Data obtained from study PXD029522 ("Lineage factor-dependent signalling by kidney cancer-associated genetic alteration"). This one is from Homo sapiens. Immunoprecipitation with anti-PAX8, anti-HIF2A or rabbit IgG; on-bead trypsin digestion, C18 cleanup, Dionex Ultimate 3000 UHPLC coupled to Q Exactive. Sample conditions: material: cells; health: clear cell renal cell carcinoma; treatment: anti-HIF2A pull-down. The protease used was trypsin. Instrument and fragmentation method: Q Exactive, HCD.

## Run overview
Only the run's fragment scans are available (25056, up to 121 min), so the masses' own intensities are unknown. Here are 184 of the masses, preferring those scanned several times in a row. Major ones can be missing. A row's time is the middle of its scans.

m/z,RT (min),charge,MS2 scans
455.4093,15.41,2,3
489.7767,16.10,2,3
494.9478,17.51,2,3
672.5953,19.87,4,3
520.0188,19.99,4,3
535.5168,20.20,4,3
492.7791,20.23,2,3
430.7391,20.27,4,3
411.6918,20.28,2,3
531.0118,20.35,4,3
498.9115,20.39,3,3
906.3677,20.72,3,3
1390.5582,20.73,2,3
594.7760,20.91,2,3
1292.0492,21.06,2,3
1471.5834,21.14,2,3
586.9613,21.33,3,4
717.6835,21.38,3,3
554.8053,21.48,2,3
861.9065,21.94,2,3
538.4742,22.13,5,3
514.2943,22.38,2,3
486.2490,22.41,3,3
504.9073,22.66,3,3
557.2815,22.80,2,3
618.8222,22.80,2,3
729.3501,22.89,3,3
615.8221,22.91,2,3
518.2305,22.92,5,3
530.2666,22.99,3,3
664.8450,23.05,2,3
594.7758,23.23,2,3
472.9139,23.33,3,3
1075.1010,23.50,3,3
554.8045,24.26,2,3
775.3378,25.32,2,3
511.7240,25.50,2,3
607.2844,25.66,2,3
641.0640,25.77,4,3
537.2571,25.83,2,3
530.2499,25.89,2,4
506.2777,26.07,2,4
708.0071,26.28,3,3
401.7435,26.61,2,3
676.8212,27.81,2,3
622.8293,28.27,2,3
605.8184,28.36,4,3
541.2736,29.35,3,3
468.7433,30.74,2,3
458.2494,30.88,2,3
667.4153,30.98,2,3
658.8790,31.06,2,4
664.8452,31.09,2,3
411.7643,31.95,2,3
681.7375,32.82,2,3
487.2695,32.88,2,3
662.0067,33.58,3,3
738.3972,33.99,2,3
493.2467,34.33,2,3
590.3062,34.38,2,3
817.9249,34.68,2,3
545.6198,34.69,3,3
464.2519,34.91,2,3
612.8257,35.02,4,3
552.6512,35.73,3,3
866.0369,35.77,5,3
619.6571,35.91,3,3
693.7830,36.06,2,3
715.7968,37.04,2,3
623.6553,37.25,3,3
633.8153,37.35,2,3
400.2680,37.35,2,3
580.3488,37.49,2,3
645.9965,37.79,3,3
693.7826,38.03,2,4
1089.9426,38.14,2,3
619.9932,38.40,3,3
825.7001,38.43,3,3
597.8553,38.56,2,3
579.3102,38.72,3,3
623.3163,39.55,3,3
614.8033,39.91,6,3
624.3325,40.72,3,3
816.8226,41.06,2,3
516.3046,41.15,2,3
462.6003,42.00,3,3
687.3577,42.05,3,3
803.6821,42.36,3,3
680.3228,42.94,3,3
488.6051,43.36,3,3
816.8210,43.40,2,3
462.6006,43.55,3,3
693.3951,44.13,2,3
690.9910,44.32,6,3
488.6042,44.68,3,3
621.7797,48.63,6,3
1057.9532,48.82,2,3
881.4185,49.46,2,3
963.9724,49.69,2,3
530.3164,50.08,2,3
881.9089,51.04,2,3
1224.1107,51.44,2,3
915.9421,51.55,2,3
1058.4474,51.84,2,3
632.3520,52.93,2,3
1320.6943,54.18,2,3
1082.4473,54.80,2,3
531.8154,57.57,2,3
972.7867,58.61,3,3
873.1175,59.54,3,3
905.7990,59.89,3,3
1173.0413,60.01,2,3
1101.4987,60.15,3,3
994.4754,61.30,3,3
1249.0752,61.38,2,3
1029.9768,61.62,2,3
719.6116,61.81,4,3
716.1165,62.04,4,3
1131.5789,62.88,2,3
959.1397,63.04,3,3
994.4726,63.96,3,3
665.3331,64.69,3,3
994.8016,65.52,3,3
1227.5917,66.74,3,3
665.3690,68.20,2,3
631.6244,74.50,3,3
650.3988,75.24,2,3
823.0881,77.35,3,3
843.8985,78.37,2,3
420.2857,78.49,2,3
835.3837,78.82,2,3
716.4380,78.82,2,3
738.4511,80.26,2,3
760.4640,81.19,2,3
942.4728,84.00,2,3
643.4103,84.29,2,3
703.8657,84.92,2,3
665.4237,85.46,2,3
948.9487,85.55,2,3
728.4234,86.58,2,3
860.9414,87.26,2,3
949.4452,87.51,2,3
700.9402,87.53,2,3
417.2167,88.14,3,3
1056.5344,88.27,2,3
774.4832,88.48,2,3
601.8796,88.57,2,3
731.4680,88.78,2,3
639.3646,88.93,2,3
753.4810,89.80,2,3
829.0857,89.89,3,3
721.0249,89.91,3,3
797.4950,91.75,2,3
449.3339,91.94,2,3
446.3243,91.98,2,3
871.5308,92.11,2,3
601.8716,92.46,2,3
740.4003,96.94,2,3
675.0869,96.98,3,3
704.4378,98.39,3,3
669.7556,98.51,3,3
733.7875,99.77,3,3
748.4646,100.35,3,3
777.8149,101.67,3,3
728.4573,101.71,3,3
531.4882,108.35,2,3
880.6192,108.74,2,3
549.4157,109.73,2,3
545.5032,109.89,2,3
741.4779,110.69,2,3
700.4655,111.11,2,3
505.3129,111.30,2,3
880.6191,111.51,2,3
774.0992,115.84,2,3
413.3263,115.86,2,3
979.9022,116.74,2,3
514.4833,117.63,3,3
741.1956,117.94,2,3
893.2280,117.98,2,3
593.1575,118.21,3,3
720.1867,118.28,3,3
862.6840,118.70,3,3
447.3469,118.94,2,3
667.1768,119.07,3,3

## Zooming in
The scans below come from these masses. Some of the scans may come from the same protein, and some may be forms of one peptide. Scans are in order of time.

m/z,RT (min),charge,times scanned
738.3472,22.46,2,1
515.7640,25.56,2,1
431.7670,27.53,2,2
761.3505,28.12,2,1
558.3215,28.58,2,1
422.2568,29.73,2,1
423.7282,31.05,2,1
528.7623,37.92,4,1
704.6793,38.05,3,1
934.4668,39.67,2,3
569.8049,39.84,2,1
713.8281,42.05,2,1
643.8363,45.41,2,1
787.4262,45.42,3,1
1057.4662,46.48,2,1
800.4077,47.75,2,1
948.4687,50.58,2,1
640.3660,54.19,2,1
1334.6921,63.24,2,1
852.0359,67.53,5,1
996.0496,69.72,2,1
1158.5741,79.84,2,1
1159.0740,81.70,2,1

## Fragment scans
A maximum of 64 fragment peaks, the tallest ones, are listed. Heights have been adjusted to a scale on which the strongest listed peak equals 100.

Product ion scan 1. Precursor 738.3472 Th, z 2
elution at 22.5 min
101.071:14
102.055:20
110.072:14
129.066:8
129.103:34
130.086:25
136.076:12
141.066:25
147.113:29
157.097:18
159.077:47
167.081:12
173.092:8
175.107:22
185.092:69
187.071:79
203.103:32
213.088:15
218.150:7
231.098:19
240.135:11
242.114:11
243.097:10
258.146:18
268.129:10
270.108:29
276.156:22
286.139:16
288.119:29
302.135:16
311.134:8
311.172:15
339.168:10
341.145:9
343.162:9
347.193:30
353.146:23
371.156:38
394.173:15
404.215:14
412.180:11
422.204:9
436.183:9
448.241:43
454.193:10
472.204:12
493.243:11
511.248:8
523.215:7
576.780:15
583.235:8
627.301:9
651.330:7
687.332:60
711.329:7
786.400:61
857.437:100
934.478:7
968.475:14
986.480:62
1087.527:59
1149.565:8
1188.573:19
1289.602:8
Labelled peaks: 147.113 -> y1, 276.156 -> y2, 347.193 -> y3, 448.241 -> y4, 687.332 -> y7, 786.400 -> y8, 857.437 -> y9, 986.480 -> y10, 1087.527 -> y11, 1188.573 -> y12, 187.071 -> b2, 288.119 -> b3, 129.103 -> y1-H2O, 130.086 -> y1-NH3, 258.146 -> y2-H2O, 968.475 -> y10-H2O, 270.108 -> b3-H2O, 371.156 -> b4-H2O, 472.204 -> b5-H2O, 159.077 -> a2, 173.092 -> internal AT, 175.107 -> internal TT-CO, 185.092 -> internal TT-H2O, 203.103 -> internal TT, 213.088 -> internal ET-H2O, 231.098 -> internal ET, 268.129 -> internal AVD[Dehydrated], 302.135 -> internal TEA, 339.168 -> internal AVD[Dehydrated]A, 341.145 -> internal D[Dehydrated]AAT, 102.055 -> E immonium
Rank 1: GETTTEAVD[Dehydrated]AATAEK, probability 85%

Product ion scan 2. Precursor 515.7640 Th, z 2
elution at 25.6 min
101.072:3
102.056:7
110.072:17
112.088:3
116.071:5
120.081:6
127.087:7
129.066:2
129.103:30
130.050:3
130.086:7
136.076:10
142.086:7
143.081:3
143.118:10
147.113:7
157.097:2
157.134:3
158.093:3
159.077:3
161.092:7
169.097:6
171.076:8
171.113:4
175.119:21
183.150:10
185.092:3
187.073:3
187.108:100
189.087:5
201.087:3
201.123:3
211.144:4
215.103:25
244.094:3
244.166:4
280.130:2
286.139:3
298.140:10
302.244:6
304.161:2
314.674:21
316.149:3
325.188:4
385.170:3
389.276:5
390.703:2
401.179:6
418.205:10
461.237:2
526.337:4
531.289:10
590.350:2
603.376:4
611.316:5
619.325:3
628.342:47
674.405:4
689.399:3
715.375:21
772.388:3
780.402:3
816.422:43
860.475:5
Labelled peaks: 175.119 -> y1, 304.161 -> y2, 418.205 -> y3, 531.289 -> y4, 628.342 -> y5, 314.674 -> y5(2+), 715.375 -> y6, 816.422 -> y7, 215.103 -> b2, 316.149 -> b3, 158.093 -> y1-NH3, 401.179 -> y3-NH3, 611.316 -> y5-NH3, 298.140 -> b3-H2O, 385.170 -> b4-H2O, 187.108 -> a2, 157.097 -> internal SP-CO, 161.092 -> internal TS-CO, 171.076 -> internal TS-H2O, 183.150 -> internal PI-CO, 185.092 -> internal SP, 189.087 -> internal TS, 201.123 -> internal VT, 211.144 -> internal PI, 244.094 -> internal NE, 286.139 -> internal TSP, 325.188 -> internal PIN, 102.056 -> E immonium, 112.088 -> R-NH3 immonium
Rank 1: DVTSPINER, probability 99%

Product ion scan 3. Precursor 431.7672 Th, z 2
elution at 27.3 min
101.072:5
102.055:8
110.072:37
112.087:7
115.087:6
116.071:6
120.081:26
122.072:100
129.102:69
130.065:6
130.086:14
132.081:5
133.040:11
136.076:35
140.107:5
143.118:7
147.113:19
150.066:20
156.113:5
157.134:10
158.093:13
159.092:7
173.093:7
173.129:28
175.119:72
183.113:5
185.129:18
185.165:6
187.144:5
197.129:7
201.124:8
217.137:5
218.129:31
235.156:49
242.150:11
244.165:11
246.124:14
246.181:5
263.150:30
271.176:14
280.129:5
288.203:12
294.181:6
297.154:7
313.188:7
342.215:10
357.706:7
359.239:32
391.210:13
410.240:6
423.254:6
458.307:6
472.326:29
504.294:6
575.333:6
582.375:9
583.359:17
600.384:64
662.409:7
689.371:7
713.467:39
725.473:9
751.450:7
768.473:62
Labelled peaks: 175.119 -> y1, 288.203 -> y2, 359.239 -> y3, 472.326 -> y4, 391.210 -> b3, 504.294 -> b4, 575.333 -> b5, 158.093 -> y1-NH3, 271.176 -> y2-NH3, 342.215 -> y3-NH3, 423.254 -> prec-NH3(2+), 112.087 -> R-NH3 immonium, 120.081 -> F immonium
Rank 1: SRFLALR, probability 60%

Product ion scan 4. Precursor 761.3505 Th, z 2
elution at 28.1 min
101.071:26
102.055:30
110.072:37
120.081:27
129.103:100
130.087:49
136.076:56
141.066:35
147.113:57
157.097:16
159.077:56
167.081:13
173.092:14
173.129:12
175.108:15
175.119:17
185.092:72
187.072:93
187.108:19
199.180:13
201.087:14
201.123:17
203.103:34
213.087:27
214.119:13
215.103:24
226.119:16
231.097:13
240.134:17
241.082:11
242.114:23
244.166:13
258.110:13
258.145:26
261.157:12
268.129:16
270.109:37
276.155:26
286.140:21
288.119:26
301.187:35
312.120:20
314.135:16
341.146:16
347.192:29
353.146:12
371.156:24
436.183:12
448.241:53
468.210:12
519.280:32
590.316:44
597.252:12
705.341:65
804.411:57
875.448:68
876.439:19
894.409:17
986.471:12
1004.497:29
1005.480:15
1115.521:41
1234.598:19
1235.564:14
Against scan 1, the neutral mass is about 46.01 Da heavier. The peaks in common include scan 1's b2, b3, y1, y2, y3 and y4.
Labelled peaks: 147.113 -> y1, 276.155 -> y2, 347.192 -> y3, 448.241 -> y4, 519.280 -> y5, 590.316 -> y6, 705.341 -> y7, 804.411 -> y8, 875.448 -> y9, 1004.497 -> y10, 187.072 -> b2, 288.119 -> b3, 129.103 -> y1-H2O, 130.087 -> y1-NH3, 258.145 -> y2-H2O, 986.471 -> y10-H2O, 1115.521 -> y11-H2O, 270.109 -> b3-H2O, 371.156 -> b4-H2O, 159.077 -> a2, 173.092 -> internal AT, 175.108 -> internal TT-CO, 185.092 -> internal TT-H2O, 187.108 -> internal VD-CO, 201.087 -> internal EA, 203.103 -> internal TT, 213.087 -> internal ET-H2O, 215.103 -> internal VD, 231.097 -> internal ET, 258.110 -> internal DAA, 286.140 -> internal AVD, 102.055 -> E immonium
Rank 1: GETTT[Formyl]EAVDAATAEK, probability 85% or GETT[Formyl]TEAVDAATAEK, probability 5%

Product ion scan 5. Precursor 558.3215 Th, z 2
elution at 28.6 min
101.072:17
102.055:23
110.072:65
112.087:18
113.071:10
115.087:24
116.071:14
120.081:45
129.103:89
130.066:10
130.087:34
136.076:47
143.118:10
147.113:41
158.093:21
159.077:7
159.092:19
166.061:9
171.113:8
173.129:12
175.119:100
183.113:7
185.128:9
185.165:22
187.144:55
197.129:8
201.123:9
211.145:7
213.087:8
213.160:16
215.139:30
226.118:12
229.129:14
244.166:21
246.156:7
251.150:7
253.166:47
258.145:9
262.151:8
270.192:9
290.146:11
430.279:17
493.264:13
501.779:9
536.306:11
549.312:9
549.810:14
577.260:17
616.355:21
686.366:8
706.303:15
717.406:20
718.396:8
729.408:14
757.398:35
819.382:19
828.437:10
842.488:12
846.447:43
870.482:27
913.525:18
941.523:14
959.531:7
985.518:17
Labelled peaks: 175.119 -> y1, 246.156 -> y2, 430.279 -> y4, 616.355 -> y5, 717.406 -> y6, 846.447 -> y7, 501.779 -> y8(2+), 270.192 -> b2, 686.366 -> b5, 757.398 -> b6, 870.482 -> b7, 941.523 -> b8, 158.093 -> y1-NH3, 229.129 -> y2-NH3, 828.437 -> y7-H2O, 985.518 -> y8-NH3, 493.264 -> y8-NH3(2+), 253.166 -> b2-NH3, 729.408 -> a6, 842.488 -> a7, 913.525 -> a8, 549.312 -> prec-H2O(2+), 549.810 -> prec-NH3(2+), 102.055 -> E immonium, 112.087 -> R-NH3 immonium, 159.092 -> W immonium
Rank 1: LRETWALAR, probability 99%

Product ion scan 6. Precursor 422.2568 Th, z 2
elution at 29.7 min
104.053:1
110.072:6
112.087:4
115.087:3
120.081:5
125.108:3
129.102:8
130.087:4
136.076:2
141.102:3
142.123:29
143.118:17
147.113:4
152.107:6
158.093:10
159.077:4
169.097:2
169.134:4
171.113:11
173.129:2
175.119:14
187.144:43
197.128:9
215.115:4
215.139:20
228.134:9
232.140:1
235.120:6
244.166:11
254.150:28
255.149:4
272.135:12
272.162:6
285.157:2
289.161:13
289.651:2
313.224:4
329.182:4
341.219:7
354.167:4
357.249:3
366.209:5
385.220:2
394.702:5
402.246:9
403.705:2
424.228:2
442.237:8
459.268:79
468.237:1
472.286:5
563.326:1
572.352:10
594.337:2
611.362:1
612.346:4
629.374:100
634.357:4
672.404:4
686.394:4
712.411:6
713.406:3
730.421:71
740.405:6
Labelled peaks: 175.119 -> y1, 232.140 -> y2, 289.161 -> y3, 402.246 -> y4, 459.268 -> y5, 572.352 -> y6, 629.374 -> y7, 730.421 -> y8, 215.139 -> b2, 272.162 -> b3, 158.093 -> y1-NH3, 215.115 -> y2-NH3, 272.135 -> y3-NH3, 385.220 -> y4-NH3, 442.237 -> y5-NH3, 612.346 -> y7-NH3, 712.411 -> y8-H2O, 197.128 -> b2-H2O, 254.150 -> b3-H2O, 187.144 -> a2, 244.166 -> a3, 143.118 -> internal GI-CO, 159.077 -> internal TG, 171.113 -> internal GI, 228.134 -> internal GIG, 285.157 -> internal GLGG, 329.182 -> internal TGIG, 341.219 -> internal GIGL, 112.087 -> R-NH3 immonium
Rank 1: ITGIGLGGR, probability 99%

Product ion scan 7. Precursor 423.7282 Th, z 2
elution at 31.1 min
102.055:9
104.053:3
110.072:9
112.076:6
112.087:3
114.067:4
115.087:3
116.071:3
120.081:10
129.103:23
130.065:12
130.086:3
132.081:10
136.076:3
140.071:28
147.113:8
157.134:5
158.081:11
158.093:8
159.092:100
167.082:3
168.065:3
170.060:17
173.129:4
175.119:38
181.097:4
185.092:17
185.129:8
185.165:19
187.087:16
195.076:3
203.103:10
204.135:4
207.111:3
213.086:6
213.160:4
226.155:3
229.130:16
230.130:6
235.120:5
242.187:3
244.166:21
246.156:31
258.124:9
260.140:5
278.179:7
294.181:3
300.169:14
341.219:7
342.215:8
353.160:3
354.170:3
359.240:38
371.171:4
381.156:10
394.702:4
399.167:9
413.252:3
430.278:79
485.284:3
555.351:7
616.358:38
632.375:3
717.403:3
Compared with scan 5, this peptide measures about 269.19 Da lighter. The peaks in common include that scan's y1, y2, y4, y5 and y6.
Labelled peaks: 175.119 -> y1, 246.156 -> y2, 359.240 -> y3, 430.278 -> y4, 616.358 -> y5, 717.403 -> y6, 158.093 -> y1-NH3, 229.130 -> y2-NH3, 342.215 -> y3-NH3, 413.252 -> y4-NH3, 300.169 -> y5-NH3(2+), 213.086 -> b2-H2O, 399.167 -> b3-H2O, 102.055 -> a1, 203.103 -> a2, 157.134 -> internal AL-CO, 185.129 -> internal AL, 230.130 -> internal WA-CO, 258.124 -> internal WA, 112.087 -> R-NH3 immonium, 159.092 -> W immonium
Rank 1: ETWALAR, probability 99%

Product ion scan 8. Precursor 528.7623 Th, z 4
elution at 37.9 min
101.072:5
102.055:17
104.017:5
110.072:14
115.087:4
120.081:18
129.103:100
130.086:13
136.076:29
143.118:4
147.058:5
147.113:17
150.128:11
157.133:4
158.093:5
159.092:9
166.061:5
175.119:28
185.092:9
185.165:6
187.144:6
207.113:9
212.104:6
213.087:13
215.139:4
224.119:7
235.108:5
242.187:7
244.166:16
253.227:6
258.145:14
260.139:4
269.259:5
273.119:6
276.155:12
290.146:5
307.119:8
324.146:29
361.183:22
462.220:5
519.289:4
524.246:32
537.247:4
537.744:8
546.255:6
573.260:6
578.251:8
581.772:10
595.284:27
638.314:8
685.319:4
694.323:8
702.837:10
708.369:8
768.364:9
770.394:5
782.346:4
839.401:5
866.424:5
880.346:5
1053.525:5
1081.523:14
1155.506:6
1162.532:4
Labelled peaks: 175.119 -> y1, 290.146 -> y2, 361.183 -> y3, 524.246 -> y4, 595.284 -> y5, 708.369 -> y6, 324.146 -> b2, 546.255 -> b10(2+), 1162.532 -> b11, 581.772 -> b11(2+), 638.314 -> b12(2+), 702.837 -> b13(2+), 158.093 -> y1-NH3, 273.119 -> y2-NH3, 578.251 -> y5-NH3, 537.247 -> b10-H2O(2+), 537.744 -> b10-NH3(2+), 573.260 -> b11-NH3(2+), 694.323 -> b13-NH3(2+), 207.113 -> internal AY-CO, 235.108 -> internal AY, 102.055 -> E immonium, 110.072 -> H immonium, 136.076 -> Y immonium, 159.092 -> W immonium
Rank 1: WHSSARPPGDALELAYADR, probability 99%

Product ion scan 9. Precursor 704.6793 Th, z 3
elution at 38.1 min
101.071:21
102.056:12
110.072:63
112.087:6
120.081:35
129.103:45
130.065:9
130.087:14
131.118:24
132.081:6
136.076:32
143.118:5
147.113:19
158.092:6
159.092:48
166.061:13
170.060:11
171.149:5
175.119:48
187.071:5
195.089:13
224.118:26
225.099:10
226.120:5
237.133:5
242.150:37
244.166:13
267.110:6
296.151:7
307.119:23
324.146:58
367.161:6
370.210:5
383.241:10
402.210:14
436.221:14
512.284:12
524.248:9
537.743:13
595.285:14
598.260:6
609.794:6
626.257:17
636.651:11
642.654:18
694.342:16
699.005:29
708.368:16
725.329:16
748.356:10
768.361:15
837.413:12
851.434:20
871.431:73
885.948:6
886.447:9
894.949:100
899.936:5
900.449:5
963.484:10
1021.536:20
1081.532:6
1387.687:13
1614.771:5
The same neutral mass as scan 8, at another charge and at about the same time. Recurring here: that scan's b2, y1, y4, y5 and y6.
Labelled peaks: 175.119 -> y1, 524.248 -> y4, 595.285 -> y5, 708.368 -> y6, 837.413 -> y7, 1021.536 -> y9, 1387.687 -> y13, 694.342 -> y13(2+), 851.434 -> y16(2+), 894.949 -> y17(2+), 963.484 -> y18(2+), 642.654 -> y18(3+), 324.146 -> b2, 158.092 -> y1-NH3, 885.948 -> y17-H2O(2+), 537.743 -> b10-NH3(2+), 296.151 -> a2, 699.005 -> prec-NH3(3+), 187.071 -> internal DA, 225.099 -> internal HS, 367.161 -> internal PPGD, 402.210 -> internal SSAR, 102.056 -> E immonium, 110.072 -> H immonium, 112.087 -> R-NH3 immonium, 136.076 -> Y immonium, 159.092 -> W immonium, 886.447 -> y17-H2O(2+) isotope
Rank 1: WHSSARPPGDALELAYADR, probability 99%

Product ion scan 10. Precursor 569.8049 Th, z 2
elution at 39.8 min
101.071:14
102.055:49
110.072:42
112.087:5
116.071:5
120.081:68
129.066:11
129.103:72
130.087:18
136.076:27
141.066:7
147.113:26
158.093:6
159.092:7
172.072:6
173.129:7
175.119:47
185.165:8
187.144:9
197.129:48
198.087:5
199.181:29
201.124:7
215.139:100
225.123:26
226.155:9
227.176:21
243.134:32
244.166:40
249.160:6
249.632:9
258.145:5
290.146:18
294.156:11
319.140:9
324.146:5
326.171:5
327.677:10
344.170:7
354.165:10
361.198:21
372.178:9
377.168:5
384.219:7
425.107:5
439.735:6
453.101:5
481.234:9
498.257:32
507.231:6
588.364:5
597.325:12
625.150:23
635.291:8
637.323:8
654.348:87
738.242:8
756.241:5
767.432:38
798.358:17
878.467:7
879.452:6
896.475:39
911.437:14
Labelled peaks: 175.119 -> y1, 361.198 -> y2, 498.257 -> y3, 597.325 -> y4, 654.348 -> y5, 327.677 -> y5(2+), 767.432 -> y6, 384.219 -> y6(2+), 896.475 -> y7, 243.134 -> b2, 372.178 -> b3, 158.093 -> y1-NH3, 344.170 -> y2-NH3, 481.234 -> y3-NH3, 637.323 -> y5-NH3, 878.467 -> y7-H2O, 879.452 -> y7-NH3, 439.735 -> y7-H2O(2+), 225.123 -> b2-H2O, 354.165 -> b3-H2O, 102.055 -> a1, 215.139 -> a2, 294.156 -> internal GVH, 324.146 -> internal HW, 110.072 -> H immonium, 112.087 -> R-NH3 immonium, 159.092 -> W immonium
Rank 1: ELEIGVHWR, probability 99%

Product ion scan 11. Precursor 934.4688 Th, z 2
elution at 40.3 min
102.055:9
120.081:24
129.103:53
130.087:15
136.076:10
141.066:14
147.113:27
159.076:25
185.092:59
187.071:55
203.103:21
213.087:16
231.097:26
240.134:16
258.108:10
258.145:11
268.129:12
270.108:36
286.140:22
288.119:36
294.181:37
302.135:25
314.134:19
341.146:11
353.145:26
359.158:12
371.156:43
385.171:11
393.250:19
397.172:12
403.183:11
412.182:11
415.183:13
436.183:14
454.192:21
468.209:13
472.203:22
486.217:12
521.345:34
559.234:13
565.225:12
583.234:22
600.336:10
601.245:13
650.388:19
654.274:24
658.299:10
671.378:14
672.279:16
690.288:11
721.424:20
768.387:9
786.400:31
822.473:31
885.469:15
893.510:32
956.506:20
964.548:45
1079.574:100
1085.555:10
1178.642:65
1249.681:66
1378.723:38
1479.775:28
Compared with scan 4, the neutral mass is about 346.24 Da heavier. Shared peaks include that scan's b2, b3 and y1.
Labelled peaks: 147.113 -> y1, 294.181 -> y2, 393.250 -> y3, 521.345 -> y4, 650.388 -> y5, 721.424 -> y6, 822.473 -> y7, 893.510 -> y8, 964.548 -> y9, 1079.574 -> y10, 1178.642 -> y11, 1249.681 -> y12, 1378.723 -> y13, 1479.775 -> y14, 187.071 -> b2, 288.119 -> b3, 129.103 -> y1-H2O, 130.087 -> y1-NH3, 270.108 -> b3-H2O, 371.156 -> b4-H2O, 472.203 -> b5-H2O, 601.245 -> b6-H2O, 672.279 -> b7-H2O, 159.076 -> a2, 185.092 -> internal TT-H2O, 203.103 -> internal TT, 213.087 -> internal ET-H2O, 231.097 -> internal ET, 240.134 -> internal EK-H2O, 258.108 -> internal DAA, 258.145 -> internal EK, 286.140 -> internal AVD, 302.135 -> internal TEA, 359.158 -> internal DAAT, 403.183 -> internal TTEA, 415.183 -> internal EAVD, 102.055 -> E immonium, 120.081 -> F immonium
Rank 1: GETTTEAVDAATAEKVFK, probability 99%

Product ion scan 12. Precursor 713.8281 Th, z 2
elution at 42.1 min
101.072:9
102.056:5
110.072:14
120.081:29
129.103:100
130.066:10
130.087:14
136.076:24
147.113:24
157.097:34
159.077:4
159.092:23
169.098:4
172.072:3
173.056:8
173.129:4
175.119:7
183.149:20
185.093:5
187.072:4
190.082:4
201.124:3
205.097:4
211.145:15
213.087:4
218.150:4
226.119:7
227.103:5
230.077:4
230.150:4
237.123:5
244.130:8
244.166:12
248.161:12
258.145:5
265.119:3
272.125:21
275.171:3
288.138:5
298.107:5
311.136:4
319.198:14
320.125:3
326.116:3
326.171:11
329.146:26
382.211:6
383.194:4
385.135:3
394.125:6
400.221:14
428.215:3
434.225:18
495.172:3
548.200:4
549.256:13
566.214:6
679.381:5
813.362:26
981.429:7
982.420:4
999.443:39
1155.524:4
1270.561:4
Labelled peaks: 147.113 -> y1, 248.161 -> y2, 319.198 -> y3, 434.225 -> y4, 549.256 -> y5, 813.362 -> y7, 999.443 -> y8, 1155.524 -> y10, 1270.561 -> y11, 157.097 -> b2, 272.125 -> b3, 329.146 -> b4, 428.215 -> b5, 130.087 -> y1-NH3, 230.150 -> y2-H2O, 981.429 -> y8-H2O, 982.420 -> y8-NH3, 311.136 -> b4-H2O, 129.103 -> a2, 244.130 -> a3, 400.221 -> a5, 159.077 -> internal DA-CO, 173.056 -> internal DG, 187.072 -> internal DA, 237.123 -> internal TY-CO, 265.119 -> internal TY, 394.125 -> internal YDD, 495.172 -> internal TYDD, 136.076 -> Y immonium, 159.092 -> W immonium
Rank 1: GVDGVWTYDDATK, probability 99%

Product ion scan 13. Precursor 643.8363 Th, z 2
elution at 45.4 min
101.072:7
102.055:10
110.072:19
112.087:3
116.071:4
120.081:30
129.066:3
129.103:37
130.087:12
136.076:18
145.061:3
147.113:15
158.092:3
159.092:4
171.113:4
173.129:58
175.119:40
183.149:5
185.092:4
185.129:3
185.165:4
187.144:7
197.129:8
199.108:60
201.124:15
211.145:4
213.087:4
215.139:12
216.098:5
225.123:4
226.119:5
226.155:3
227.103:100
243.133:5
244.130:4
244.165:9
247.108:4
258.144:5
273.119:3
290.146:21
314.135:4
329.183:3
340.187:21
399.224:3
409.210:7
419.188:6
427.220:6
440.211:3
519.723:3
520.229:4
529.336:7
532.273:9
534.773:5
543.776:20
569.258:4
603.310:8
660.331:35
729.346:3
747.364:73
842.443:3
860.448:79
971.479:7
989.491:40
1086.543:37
Labelled peaks: 175.119 -> y1, 290.146 -> y2, 419.188 -> y3, 532.273 -> y4, 603.310 -> y5, 660.331 -> y6, 747.364 -> y7, 860.448 -> y8, 989.491 -> y9, 1086.543 -> y10, 543.776 -> y10(2+), 201.124 -> b2, 427.220 -> b4, 158.092 -> y1-NH3, 273.119 -> y2-NH3, 729.346 -> y7-H2O, 842.443 -> y8-H2O, 971.479 -> y9-H2O, 534.773 -> y10-H2O(2+), 409.210 -> b4-H2O, 173.129 -> a2, 399.224 -> a4, 101.072 -> internal GA-CO, 129.066 -> internal GA, 145.061 -> internal SG, 183.149 -> internal LP-CO, 185.129 -> internal AL, 199.108 -> internal PE-CO, 211.145 -> internal LP, 215.139 -> internal EL-CO, 216.098 -> internal SGA, 225.123 -> internal EL-H2O, 227.103 -> internal PE, 243.133 -> internal EL, 258.144 -> internal LSG, 329.183 -> internal LSGA, 340.187 -> internal LPE, 102.055 -> E immonium, 112.087 -> R-NH3 immonium
Rank 1: SLPELSGALEDR, probability 99%

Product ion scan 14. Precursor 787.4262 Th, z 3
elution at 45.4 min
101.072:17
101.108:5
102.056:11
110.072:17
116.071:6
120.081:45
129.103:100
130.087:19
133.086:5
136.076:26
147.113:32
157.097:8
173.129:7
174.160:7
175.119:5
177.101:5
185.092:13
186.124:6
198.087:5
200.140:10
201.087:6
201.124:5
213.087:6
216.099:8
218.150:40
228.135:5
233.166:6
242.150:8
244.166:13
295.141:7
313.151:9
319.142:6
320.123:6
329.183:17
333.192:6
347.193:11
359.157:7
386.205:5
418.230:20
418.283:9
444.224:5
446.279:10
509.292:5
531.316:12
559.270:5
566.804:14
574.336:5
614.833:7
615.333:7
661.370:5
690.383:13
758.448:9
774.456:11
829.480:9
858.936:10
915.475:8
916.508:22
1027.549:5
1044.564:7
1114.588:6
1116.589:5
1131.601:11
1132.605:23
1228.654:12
Labelled peaks: 175.119 -> y1, 1044.564 -> y10, 1131.601 -> y11, 1228.654 -> y12, 614.833 -> y12(2+), 1132.605 -> b10, 1027.549 -> y10-NH3, 1114.588 -> b10-H2O, 233.166 -> a2, 101.108 -> K immonium, 120.081 -> F immonium, 615.333 -> y12(2+) isotope
Rank 1: IFLITLDNSDPSLKSGNGIP[Oxidation]SR, probability 25%

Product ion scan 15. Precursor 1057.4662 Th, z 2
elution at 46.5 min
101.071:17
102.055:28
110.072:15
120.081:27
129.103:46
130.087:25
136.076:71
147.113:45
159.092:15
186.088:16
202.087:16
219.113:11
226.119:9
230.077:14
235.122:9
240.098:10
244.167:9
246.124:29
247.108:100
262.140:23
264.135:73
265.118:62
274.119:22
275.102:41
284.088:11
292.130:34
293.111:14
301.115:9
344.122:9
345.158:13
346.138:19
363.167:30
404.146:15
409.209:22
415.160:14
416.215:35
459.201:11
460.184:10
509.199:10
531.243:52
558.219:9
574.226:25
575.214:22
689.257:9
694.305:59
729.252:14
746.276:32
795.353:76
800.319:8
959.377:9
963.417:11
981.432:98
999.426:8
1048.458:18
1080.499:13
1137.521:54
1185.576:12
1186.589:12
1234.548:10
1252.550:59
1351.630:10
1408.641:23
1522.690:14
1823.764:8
Labelled peaks: -
Rank 1: unknown

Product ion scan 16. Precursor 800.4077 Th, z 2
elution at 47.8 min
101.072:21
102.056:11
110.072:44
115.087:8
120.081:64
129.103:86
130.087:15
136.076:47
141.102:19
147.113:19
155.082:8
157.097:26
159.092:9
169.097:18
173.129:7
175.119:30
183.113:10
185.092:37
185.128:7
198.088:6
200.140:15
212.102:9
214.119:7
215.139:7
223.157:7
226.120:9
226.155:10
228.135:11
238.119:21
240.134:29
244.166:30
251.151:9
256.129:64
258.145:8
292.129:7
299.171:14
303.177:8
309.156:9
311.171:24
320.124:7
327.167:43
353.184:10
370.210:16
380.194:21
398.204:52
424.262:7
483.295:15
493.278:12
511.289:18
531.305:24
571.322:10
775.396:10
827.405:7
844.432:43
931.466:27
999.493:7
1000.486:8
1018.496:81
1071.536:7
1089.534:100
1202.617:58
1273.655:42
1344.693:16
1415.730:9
Labelled peaks: 175.119 -> y1, 531.305 -> y4, 844.432 -> y7, 931.466 -> y8, 1018.496 -> y9, 1089.534 -> y10, 1202.617 -> y11, 1273.655 -> y12, 1344.693 -> y13, 1415.730 -> y14, 185.092 -> b2, 256.129 -> b3, 327.167 -> b4, 398.204 -> b5, 511.289 -> b6, 827.405 -> y7-NH3, 1000.486 -> y9-H2O, 238.119 -> b3-H2O, 309.156 -> b4-H2O, 380.194 -> b5-H2O, 493.278 -> b6-H2O, 157.097 -> a2, 228.135 -> a3, 299.171 -> a4, 370.210 -> a5, 483.295 -> a6, 141.102 -> internal PA-CO, 169.097 -> internal PA, 185.128 -> internal AL, 214.119 -> internal AAA, 240.134 -> internal PAA, 311.171 -> internal PAAA, 102.056 -> E immonium, 159.092 -> W immonium
Rank 1: SPAAALASSPSEGWLR, probability 99%

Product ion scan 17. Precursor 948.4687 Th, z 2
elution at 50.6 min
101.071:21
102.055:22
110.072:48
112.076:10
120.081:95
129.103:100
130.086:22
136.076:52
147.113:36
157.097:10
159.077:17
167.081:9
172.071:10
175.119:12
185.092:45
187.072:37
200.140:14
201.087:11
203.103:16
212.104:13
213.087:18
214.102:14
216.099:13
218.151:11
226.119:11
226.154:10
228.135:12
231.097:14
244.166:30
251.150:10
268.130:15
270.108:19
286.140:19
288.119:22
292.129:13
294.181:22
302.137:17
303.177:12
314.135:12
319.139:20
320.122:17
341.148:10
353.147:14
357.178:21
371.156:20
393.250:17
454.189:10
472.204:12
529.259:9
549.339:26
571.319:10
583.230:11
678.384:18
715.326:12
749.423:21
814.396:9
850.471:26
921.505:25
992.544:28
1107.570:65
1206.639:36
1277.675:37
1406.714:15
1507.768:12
Against scan 11, the neutral mass is about 28.00 Da heavier. The peaks in common include that scan's b2, b3, y1, y2 and y3. Shifted by that mass: that scan's y4 to 549.339, y5 to 678.384, y6 to 749.423, y7 to 850.471, y8 to 921.505.
Labelled peaks: 147.113 -> y1, 294.181 -> y2, 393.250 -> y3, 549.339 -> y4, 678.384 -> y5, 749.423 -> y6, 850.471 -> y7, 921.505 -> y8, 992.544 -> y9, 1107.570 -> y10, 1206.639 -> y11, 1277.675 -> y12, 1406.714 -> y13, 1507.768 -> y14, 187.072 -> b2, 288.119 -> b3, 129.103 -> y1-H2O, 130.086 -> y1-NH3, 270.108 -> b3-H2O, 371.156 -> b4-H2O, 472.204 -> b5-H2O, 159.077 -> a2, 185.092 -> internal TT-H2O, 201.087 -> internal EA, 203.103 -> internal TT, 213.087 -> internal ET-H2O, 231.097 -> internal ET, 268.130 -> internal EK[Formyl]-H2O, 286.140 -> internal EK[Formyl], 302.137 -> internal TEA, 357.178 -> internal AEK[Formyl], 102.055 -> E immonium, 120.081 -> F immonium
Rank 1: GETTTEAVDAATAEK[Formyl]VFK, probability 90%

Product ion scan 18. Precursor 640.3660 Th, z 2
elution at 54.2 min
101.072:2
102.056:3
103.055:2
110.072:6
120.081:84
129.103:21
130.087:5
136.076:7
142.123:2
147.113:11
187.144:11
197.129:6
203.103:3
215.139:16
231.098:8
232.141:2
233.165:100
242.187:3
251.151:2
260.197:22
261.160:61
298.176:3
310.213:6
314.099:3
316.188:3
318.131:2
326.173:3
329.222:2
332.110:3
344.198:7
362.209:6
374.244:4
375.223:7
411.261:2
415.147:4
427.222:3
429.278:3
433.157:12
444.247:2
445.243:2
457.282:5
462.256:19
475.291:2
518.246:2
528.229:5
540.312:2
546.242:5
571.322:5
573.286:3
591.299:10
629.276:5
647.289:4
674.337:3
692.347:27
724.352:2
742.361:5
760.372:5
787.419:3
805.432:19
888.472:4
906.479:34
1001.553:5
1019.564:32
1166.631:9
Labelled peaks: 147.113 -> y1, 260.197 -> y2, 375.223 -> y3, 462.256 -> y4, 591.299 -> y5, 692.347 -> y6, 805.432 -> y7, 906.479 -> y8, 1019.564 -> y9, 1166.631 -> y10, 261.160 -> b2, 374.244 -> b3, 475.291 -> b4, 129.103 -> y1-H2O, 130.087 -> y1-NH3, 242.187 -> y2-H2O, 444.247 -> y4-H2O, 573.286 -> y5-H2O, 674.337 -> y6-H2O, 787.419 -> y7-H2O, 888.472 -> y8-H2O, 1001.553 -> y9-H2O, 457.282 -> b4-H2O, 233.165 -> a2, 187.144 -> internal LT-CO, 197.129 -> internal LT-H2O, 203.103 -> internal TE-CO, 215.139 -> internal LT, 231.098 -> internal TE, 298.176 -> internal TLT-H2O, 314.099 -> internal ESD-H2O, 316.188 -> internal TLT, 318.131 -> internal TES, 332.110 -> internal ESD, 344.198 -> internal FLT-H2O, 362.209 -> internal FLT, 433.157 -> internal TESD, 102.056 -> E immonium, 120.081 -> F immonium
Rank 1: IFLTLTESDLK, probability 99%

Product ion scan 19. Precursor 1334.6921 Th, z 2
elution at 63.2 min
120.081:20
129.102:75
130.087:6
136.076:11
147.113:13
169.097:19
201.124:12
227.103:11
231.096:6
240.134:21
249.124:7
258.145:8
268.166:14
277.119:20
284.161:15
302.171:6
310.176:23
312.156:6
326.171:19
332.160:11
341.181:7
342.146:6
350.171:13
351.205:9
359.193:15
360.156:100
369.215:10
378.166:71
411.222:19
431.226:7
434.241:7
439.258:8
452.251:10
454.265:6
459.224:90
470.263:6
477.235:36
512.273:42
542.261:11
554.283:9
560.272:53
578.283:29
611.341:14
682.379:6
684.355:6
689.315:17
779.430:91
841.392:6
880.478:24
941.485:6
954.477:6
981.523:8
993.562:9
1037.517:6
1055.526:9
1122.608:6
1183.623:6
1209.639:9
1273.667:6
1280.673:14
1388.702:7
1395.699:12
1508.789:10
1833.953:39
Labelled peaks: 147.113 -> y1, 310.176 -> y2, 411.222 -> y3, 512.273 -> y4, 611.341 -> y5, 682.379 -> y6, 779.430 -> y7, 880.478 -> y8, 993.562 -> y9, 1122.608 -> y10, 1209.639 -> y11, 1280.673 -> y12, 1395.699 -> y13, 1508.789 -> y14, 1833.953 -> y17, 981.523 -> y18(2+), 277.119 -> b2, 378.166 -> b3, 477.235 -> b4, 578.283 -> b5, 1273.667 -> b11, 1388.702 -> b12, 129.102 -> y1-H2O, 130.087 -> y1-NH3, 360.156 -> b3-H2O, 459.224 -> b4-H2O, 560.272 -> b5-H2O, 689.315 -> b6-H2O, 249.124 -> a2, 350.171 -> a3, 169.097 -> internal PA, 201.124 -> internal TV, 227.103 -> internal PE, 231.096 -> internal TE, 240.134 -> internal EK-H2O, 258.145 -> internal EK, 268.166 -> internal PAV, 284.161 -> internal TVT-H2O, 302.171 -> internal TVT, 326.171 -> internal PEV, 341.181 -> internal TEK-H2O, 359.193 -> internal TEK, 369.215 -> internal TPAV, 439.258 -> internal PEVI, 454.265 -> internal KPEV, 470.263 -> internal PAVTT, 554.283 -> internal PEVID, 120.081 -> F immonium, 136.076 -> Y immonium
Rank 1: [Formyl]-TFTVTEKPEVIDASELTPAVTTYK, probability 90%

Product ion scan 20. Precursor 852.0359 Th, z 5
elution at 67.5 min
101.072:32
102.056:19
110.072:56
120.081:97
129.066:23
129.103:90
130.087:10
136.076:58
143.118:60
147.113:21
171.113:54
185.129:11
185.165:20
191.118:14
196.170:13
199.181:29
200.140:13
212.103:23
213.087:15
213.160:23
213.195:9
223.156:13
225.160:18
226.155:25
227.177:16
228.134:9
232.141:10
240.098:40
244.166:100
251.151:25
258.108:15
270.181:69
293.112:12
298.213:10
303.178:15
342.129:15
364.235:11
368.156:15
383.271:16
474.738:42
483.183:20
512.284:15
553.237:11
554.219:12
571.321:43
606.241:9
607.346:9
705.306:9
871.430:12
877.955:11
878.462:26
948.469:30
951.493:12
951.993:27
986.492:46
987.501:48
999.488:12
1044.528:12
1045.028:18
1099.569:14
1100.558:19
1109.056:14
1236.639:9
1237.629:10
Labelled peaks: 571.321 -> y5, 871.430 -> y8, 877.955 -> y16(2+), 171.113 -> b2, 143.118 -> a2, 101.072 -> Q immonium, 102.056 -> E immonium, 136.076 -> Y immonium, 878.462 -> y16(2+) isotope
Rank 1: AVIGSTYMLTQDEVLWEKELPPGVEELLN[Deamidated]KGQDPLADR picked at isotope +1, probability 40% or AVIGSTYMLTQDEVLWEKELPPGVEELLNKGQDPLADR picked at isotope +2, probability 5%

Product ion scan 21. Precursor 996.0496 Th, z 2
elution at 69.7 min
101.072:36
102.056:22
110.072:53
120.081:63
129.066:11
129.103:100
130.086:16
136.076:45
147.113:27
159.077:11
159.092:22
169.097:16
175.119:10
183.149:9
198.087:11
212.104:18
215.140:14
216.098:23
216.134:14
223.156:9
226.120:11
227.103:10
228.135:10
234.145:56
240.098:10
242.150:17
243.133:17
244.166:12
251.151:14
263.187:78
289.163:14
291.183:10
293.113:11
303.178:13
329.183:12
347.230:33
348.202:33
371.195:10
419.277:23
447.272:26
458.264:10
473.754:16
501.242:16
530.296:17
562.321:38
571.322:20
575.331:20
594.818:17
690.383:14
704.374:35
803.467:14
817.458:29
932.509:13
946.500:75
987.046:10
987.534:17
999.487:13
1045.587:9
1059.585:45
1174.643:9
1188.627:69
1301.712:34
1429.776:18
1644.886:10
Labelled peaks: -
Rank 1: none found

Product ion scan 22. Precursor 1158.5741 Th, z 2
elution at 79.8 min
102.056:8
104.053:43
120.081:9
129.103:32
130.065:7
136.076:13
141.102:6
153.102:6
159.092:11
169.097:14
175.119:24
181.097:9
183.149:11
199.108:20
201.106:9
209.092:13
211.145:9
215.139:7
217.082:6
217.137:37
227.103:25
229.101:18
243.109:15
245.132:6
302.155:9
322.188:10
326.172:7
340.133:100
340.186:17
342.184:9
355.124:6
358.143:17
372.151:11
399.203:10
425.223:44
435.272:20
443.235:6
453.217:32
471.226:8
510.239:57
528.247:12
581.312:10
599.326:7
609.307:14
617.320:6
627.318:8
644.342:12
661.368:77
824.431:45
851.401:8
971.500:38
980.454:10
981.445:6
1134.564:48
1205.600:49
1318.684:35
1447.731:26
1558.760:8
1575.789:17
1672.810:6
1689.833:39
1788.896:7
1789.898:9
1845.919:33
Labelled peaks: 175.119 -> y1, 322.188 -> y2, 435.272 -> y3, 661.368 -> y5, 824.431 -> y6, 971.500 -> y7, 1134.564 -> y8, 1205.600 -> y9, 1318.684 -> y10, 1447.731 -> y11, 1575.789 -> y12, 1689.833 -> y13, 1788.896 -> y14, 1845.919 -> y15, 227.103 -> b2, 358.143 -> b3, 471.226 -> b4, 528.247 -> b5, 627.318 -> b6, 644.342 -> y5-NH3, 1558.760 -> y12-NH3, 1672.810 -> y13-NH3, 209.092 -> b2-H2O, 340.133 -> b3-H2O, 453.217 -> b4-H2O, 510.239 -> b5-H2O, 609.307 -> b6-H2O, 851.401 -> b8-H2O, 980.454 -> b9-H2O, 981.445 -> b9-NH3, 102.056 -> a1, 199.108 -> a2, 443.235 -> a4, 599.326 -> a6, 201.106 -> internal PM-CO, 217.137 -> internal MI-CO, 229.101 -> internal PM, 243.109 -> internal NQ, 245.132 -> internal MI, 302.155 -> internal MIG, 340.186 -> internal PEL, 342.184 -> internal PMI, 372.151 -> internal NQE, 104.053 -> M immonium, 120.081 -> F immonium, 136.076 -> Y immonium, 1789.898 -> y14 isotope
Rank 1: EPMIGVNQELAYFYPELFR, probability 99%

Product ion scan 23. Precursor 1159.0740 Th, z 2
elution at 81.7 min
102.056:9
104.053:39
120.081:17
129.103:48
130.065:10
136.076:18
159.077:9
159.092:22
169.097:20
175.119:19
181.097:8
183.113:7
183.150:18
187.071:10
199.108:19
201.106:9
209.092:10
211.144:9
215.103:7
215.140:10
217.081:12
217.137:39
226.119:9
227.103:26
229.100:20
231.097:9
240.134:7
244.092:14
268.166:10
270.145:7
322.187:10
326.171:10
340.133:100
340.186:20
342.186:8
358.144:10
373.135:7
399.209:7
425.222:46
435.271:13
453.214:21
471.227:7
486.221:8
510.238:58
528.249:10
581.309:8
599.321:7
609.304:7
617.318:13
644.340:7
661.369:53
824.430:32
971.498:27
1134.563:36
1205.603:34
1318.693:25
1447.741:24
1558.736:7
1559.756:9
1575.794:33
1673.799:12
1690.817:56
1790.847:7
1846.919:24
Relative to scan 22, this peptide measures about 1.00 Da heavier. The peaks in common include scan 22's y5, y6, y7, y8, y9, y10, y11 and y12. Shifted by that mass: that scan's y13 to 1690.817, y15 to 1846.919.
Labelled peaks: 175.119 -> y1, 322.187 -> y2, 435.271 -> y3, 661.369 -> y5, 824.430 -> y6, 971.498 -> y7, 1134.563 -> y8, 1205.603 -> y9, 1318.693 -> y10, 1447.741 -> y11, 1575.794 -> y12, 1690.817 -> y13, 1846.919 -> y15, 227.103 -> b2, 358.144 -> b3, 471.227 -> b4, 528.249 -> b5, 644.340 -> y5-NH3, 1673.799 -> y13-NH3, 209.092 -> b2-H2O, 340.133 -> b3-H2O, 453.214 -> b4-H2O, 510.238 -> b5-H2O, 609.304 -> b6-H2O, 102.056 -> a1, 199.108 -> a2, 201.106 -> internal PM-CO, 215.103 -> internal VN[Deamidated], 229.100 -> internal PM, 244.092 -> internal N[Deamidated]Q, 340.186 -> internal PEL, 342.186 -> internal PMI, 373.135 -> internal N[Deamidated]QE, 399.209 -> internal PMIG, 486.221 -> internal N[Deamidated]QEL, 104.053 -> M immonium, 120.081 -> F immonium, 136.076 -> Y immonium
Rank 1: EPMIGVN[Deamidated]QELAYFYPELFR, probability 98%

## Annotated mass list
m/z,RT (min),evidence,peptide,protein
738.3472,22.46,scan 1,GETTTEAVD[Dehydrated]AATAEK,"spg of Streptococcus sp., a contaminant"
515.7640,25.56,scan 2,DVTSPINER,ANKS3
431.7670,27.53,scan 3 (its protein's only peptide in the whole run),SRFLALR (uncertain),"MYCL (or a close relative), if the peptide is right (rests on one peptide)"
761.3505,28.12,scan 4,GETTT[Formyl]EAVDAATAEK (site uncertain),"spg of Streptococcus sp., a contaminant"
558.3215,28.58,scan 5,LRETWALAR,ANKS3
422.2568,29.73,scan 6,ITGIGLGGR,ANKS3
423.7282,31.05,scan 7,ETWALAR,ANKS3
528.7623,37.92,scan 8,WHSSARPPGDALELAYADR,ANKS3
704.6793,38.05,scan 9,WHSSARPPGDALELAYADR,ANKS3
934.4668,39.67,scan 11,GETTTEAVDAATAEKVFK,"spg of Streptococcus sp., a contaminant"
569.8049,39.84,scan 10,ELEIGVHWR,PKN3
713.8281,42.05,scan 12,GVDGVWTYDDATK,"spg of Streptococcus sp., a contaminant"
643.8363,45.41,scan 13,SLPELSGALEDR,ANKS3
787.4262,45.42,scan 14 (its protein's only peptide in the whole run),IFLITLDNSDPSLKSGNGIP[Oxidation]SR (only a guess),"UBE4A, if the peptide is right (rests on one peptide)"
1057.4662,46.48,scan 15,unassigned,-
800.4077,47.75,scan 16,SPAAALASSPSEGWLR,PKN3
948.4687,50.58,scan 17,GETTTEAVDAATAEK[Formyl]VFK,"spg of Streptococcus sp., a contaminant"
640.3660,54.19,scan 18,IFLTLTESDLK,ANKS3
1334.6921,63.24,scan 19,[Formyl]-TFTVTEKPEVIDASELTPAVTTYK,"spg of Streptococcus sp., a contaminant"
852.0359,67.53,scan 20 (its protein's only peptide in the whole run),AVIGSTYMLTQDEVLWEKELPPGVEELLN[Deamidated]KGQDPLADR picked at isotope +1 (only a guess),"MVP, if the peptide is right (rests on one peptide)"
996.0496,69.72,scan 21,unassigned,-
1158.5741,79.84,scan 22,EPMIGVNQELAYFYPELFR,"CSN1S1 of Bos taurus, a contaminant"
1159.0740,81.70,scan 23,EPMIGVN[Deamidated]QELAYFYPELFR,"CSN1S1 of Bos taurus, a contaminant"

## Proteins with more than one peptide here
- Scans 1, 4, 11, 12, 17 and 19: 4 peptides of Immunoglobulin G-binding protein G (spg, P06654, Streptococcus sp.), a common contaminant. These scans cover residues 240-257, 277-300 and 334-346 of its 448 residues.
- Scans 2, 5, 6, 7, 8, 9, 13 and 18: 7 peptides of Ankyrin repeat and SAM domain-containing protein 3 (ANKS3, Q6ZW76). These scans cover residues 275-283, 317-325, 455-465, 485-503, 557-565 and 616-627 of its 656 residues.
- Scans 10 and 16: 2 peptides of Serine/threonine-protein kinase N3 (PKN3, Q6P5Z2). These scans cover residues 299-314 and 367-375 of its 889 residues.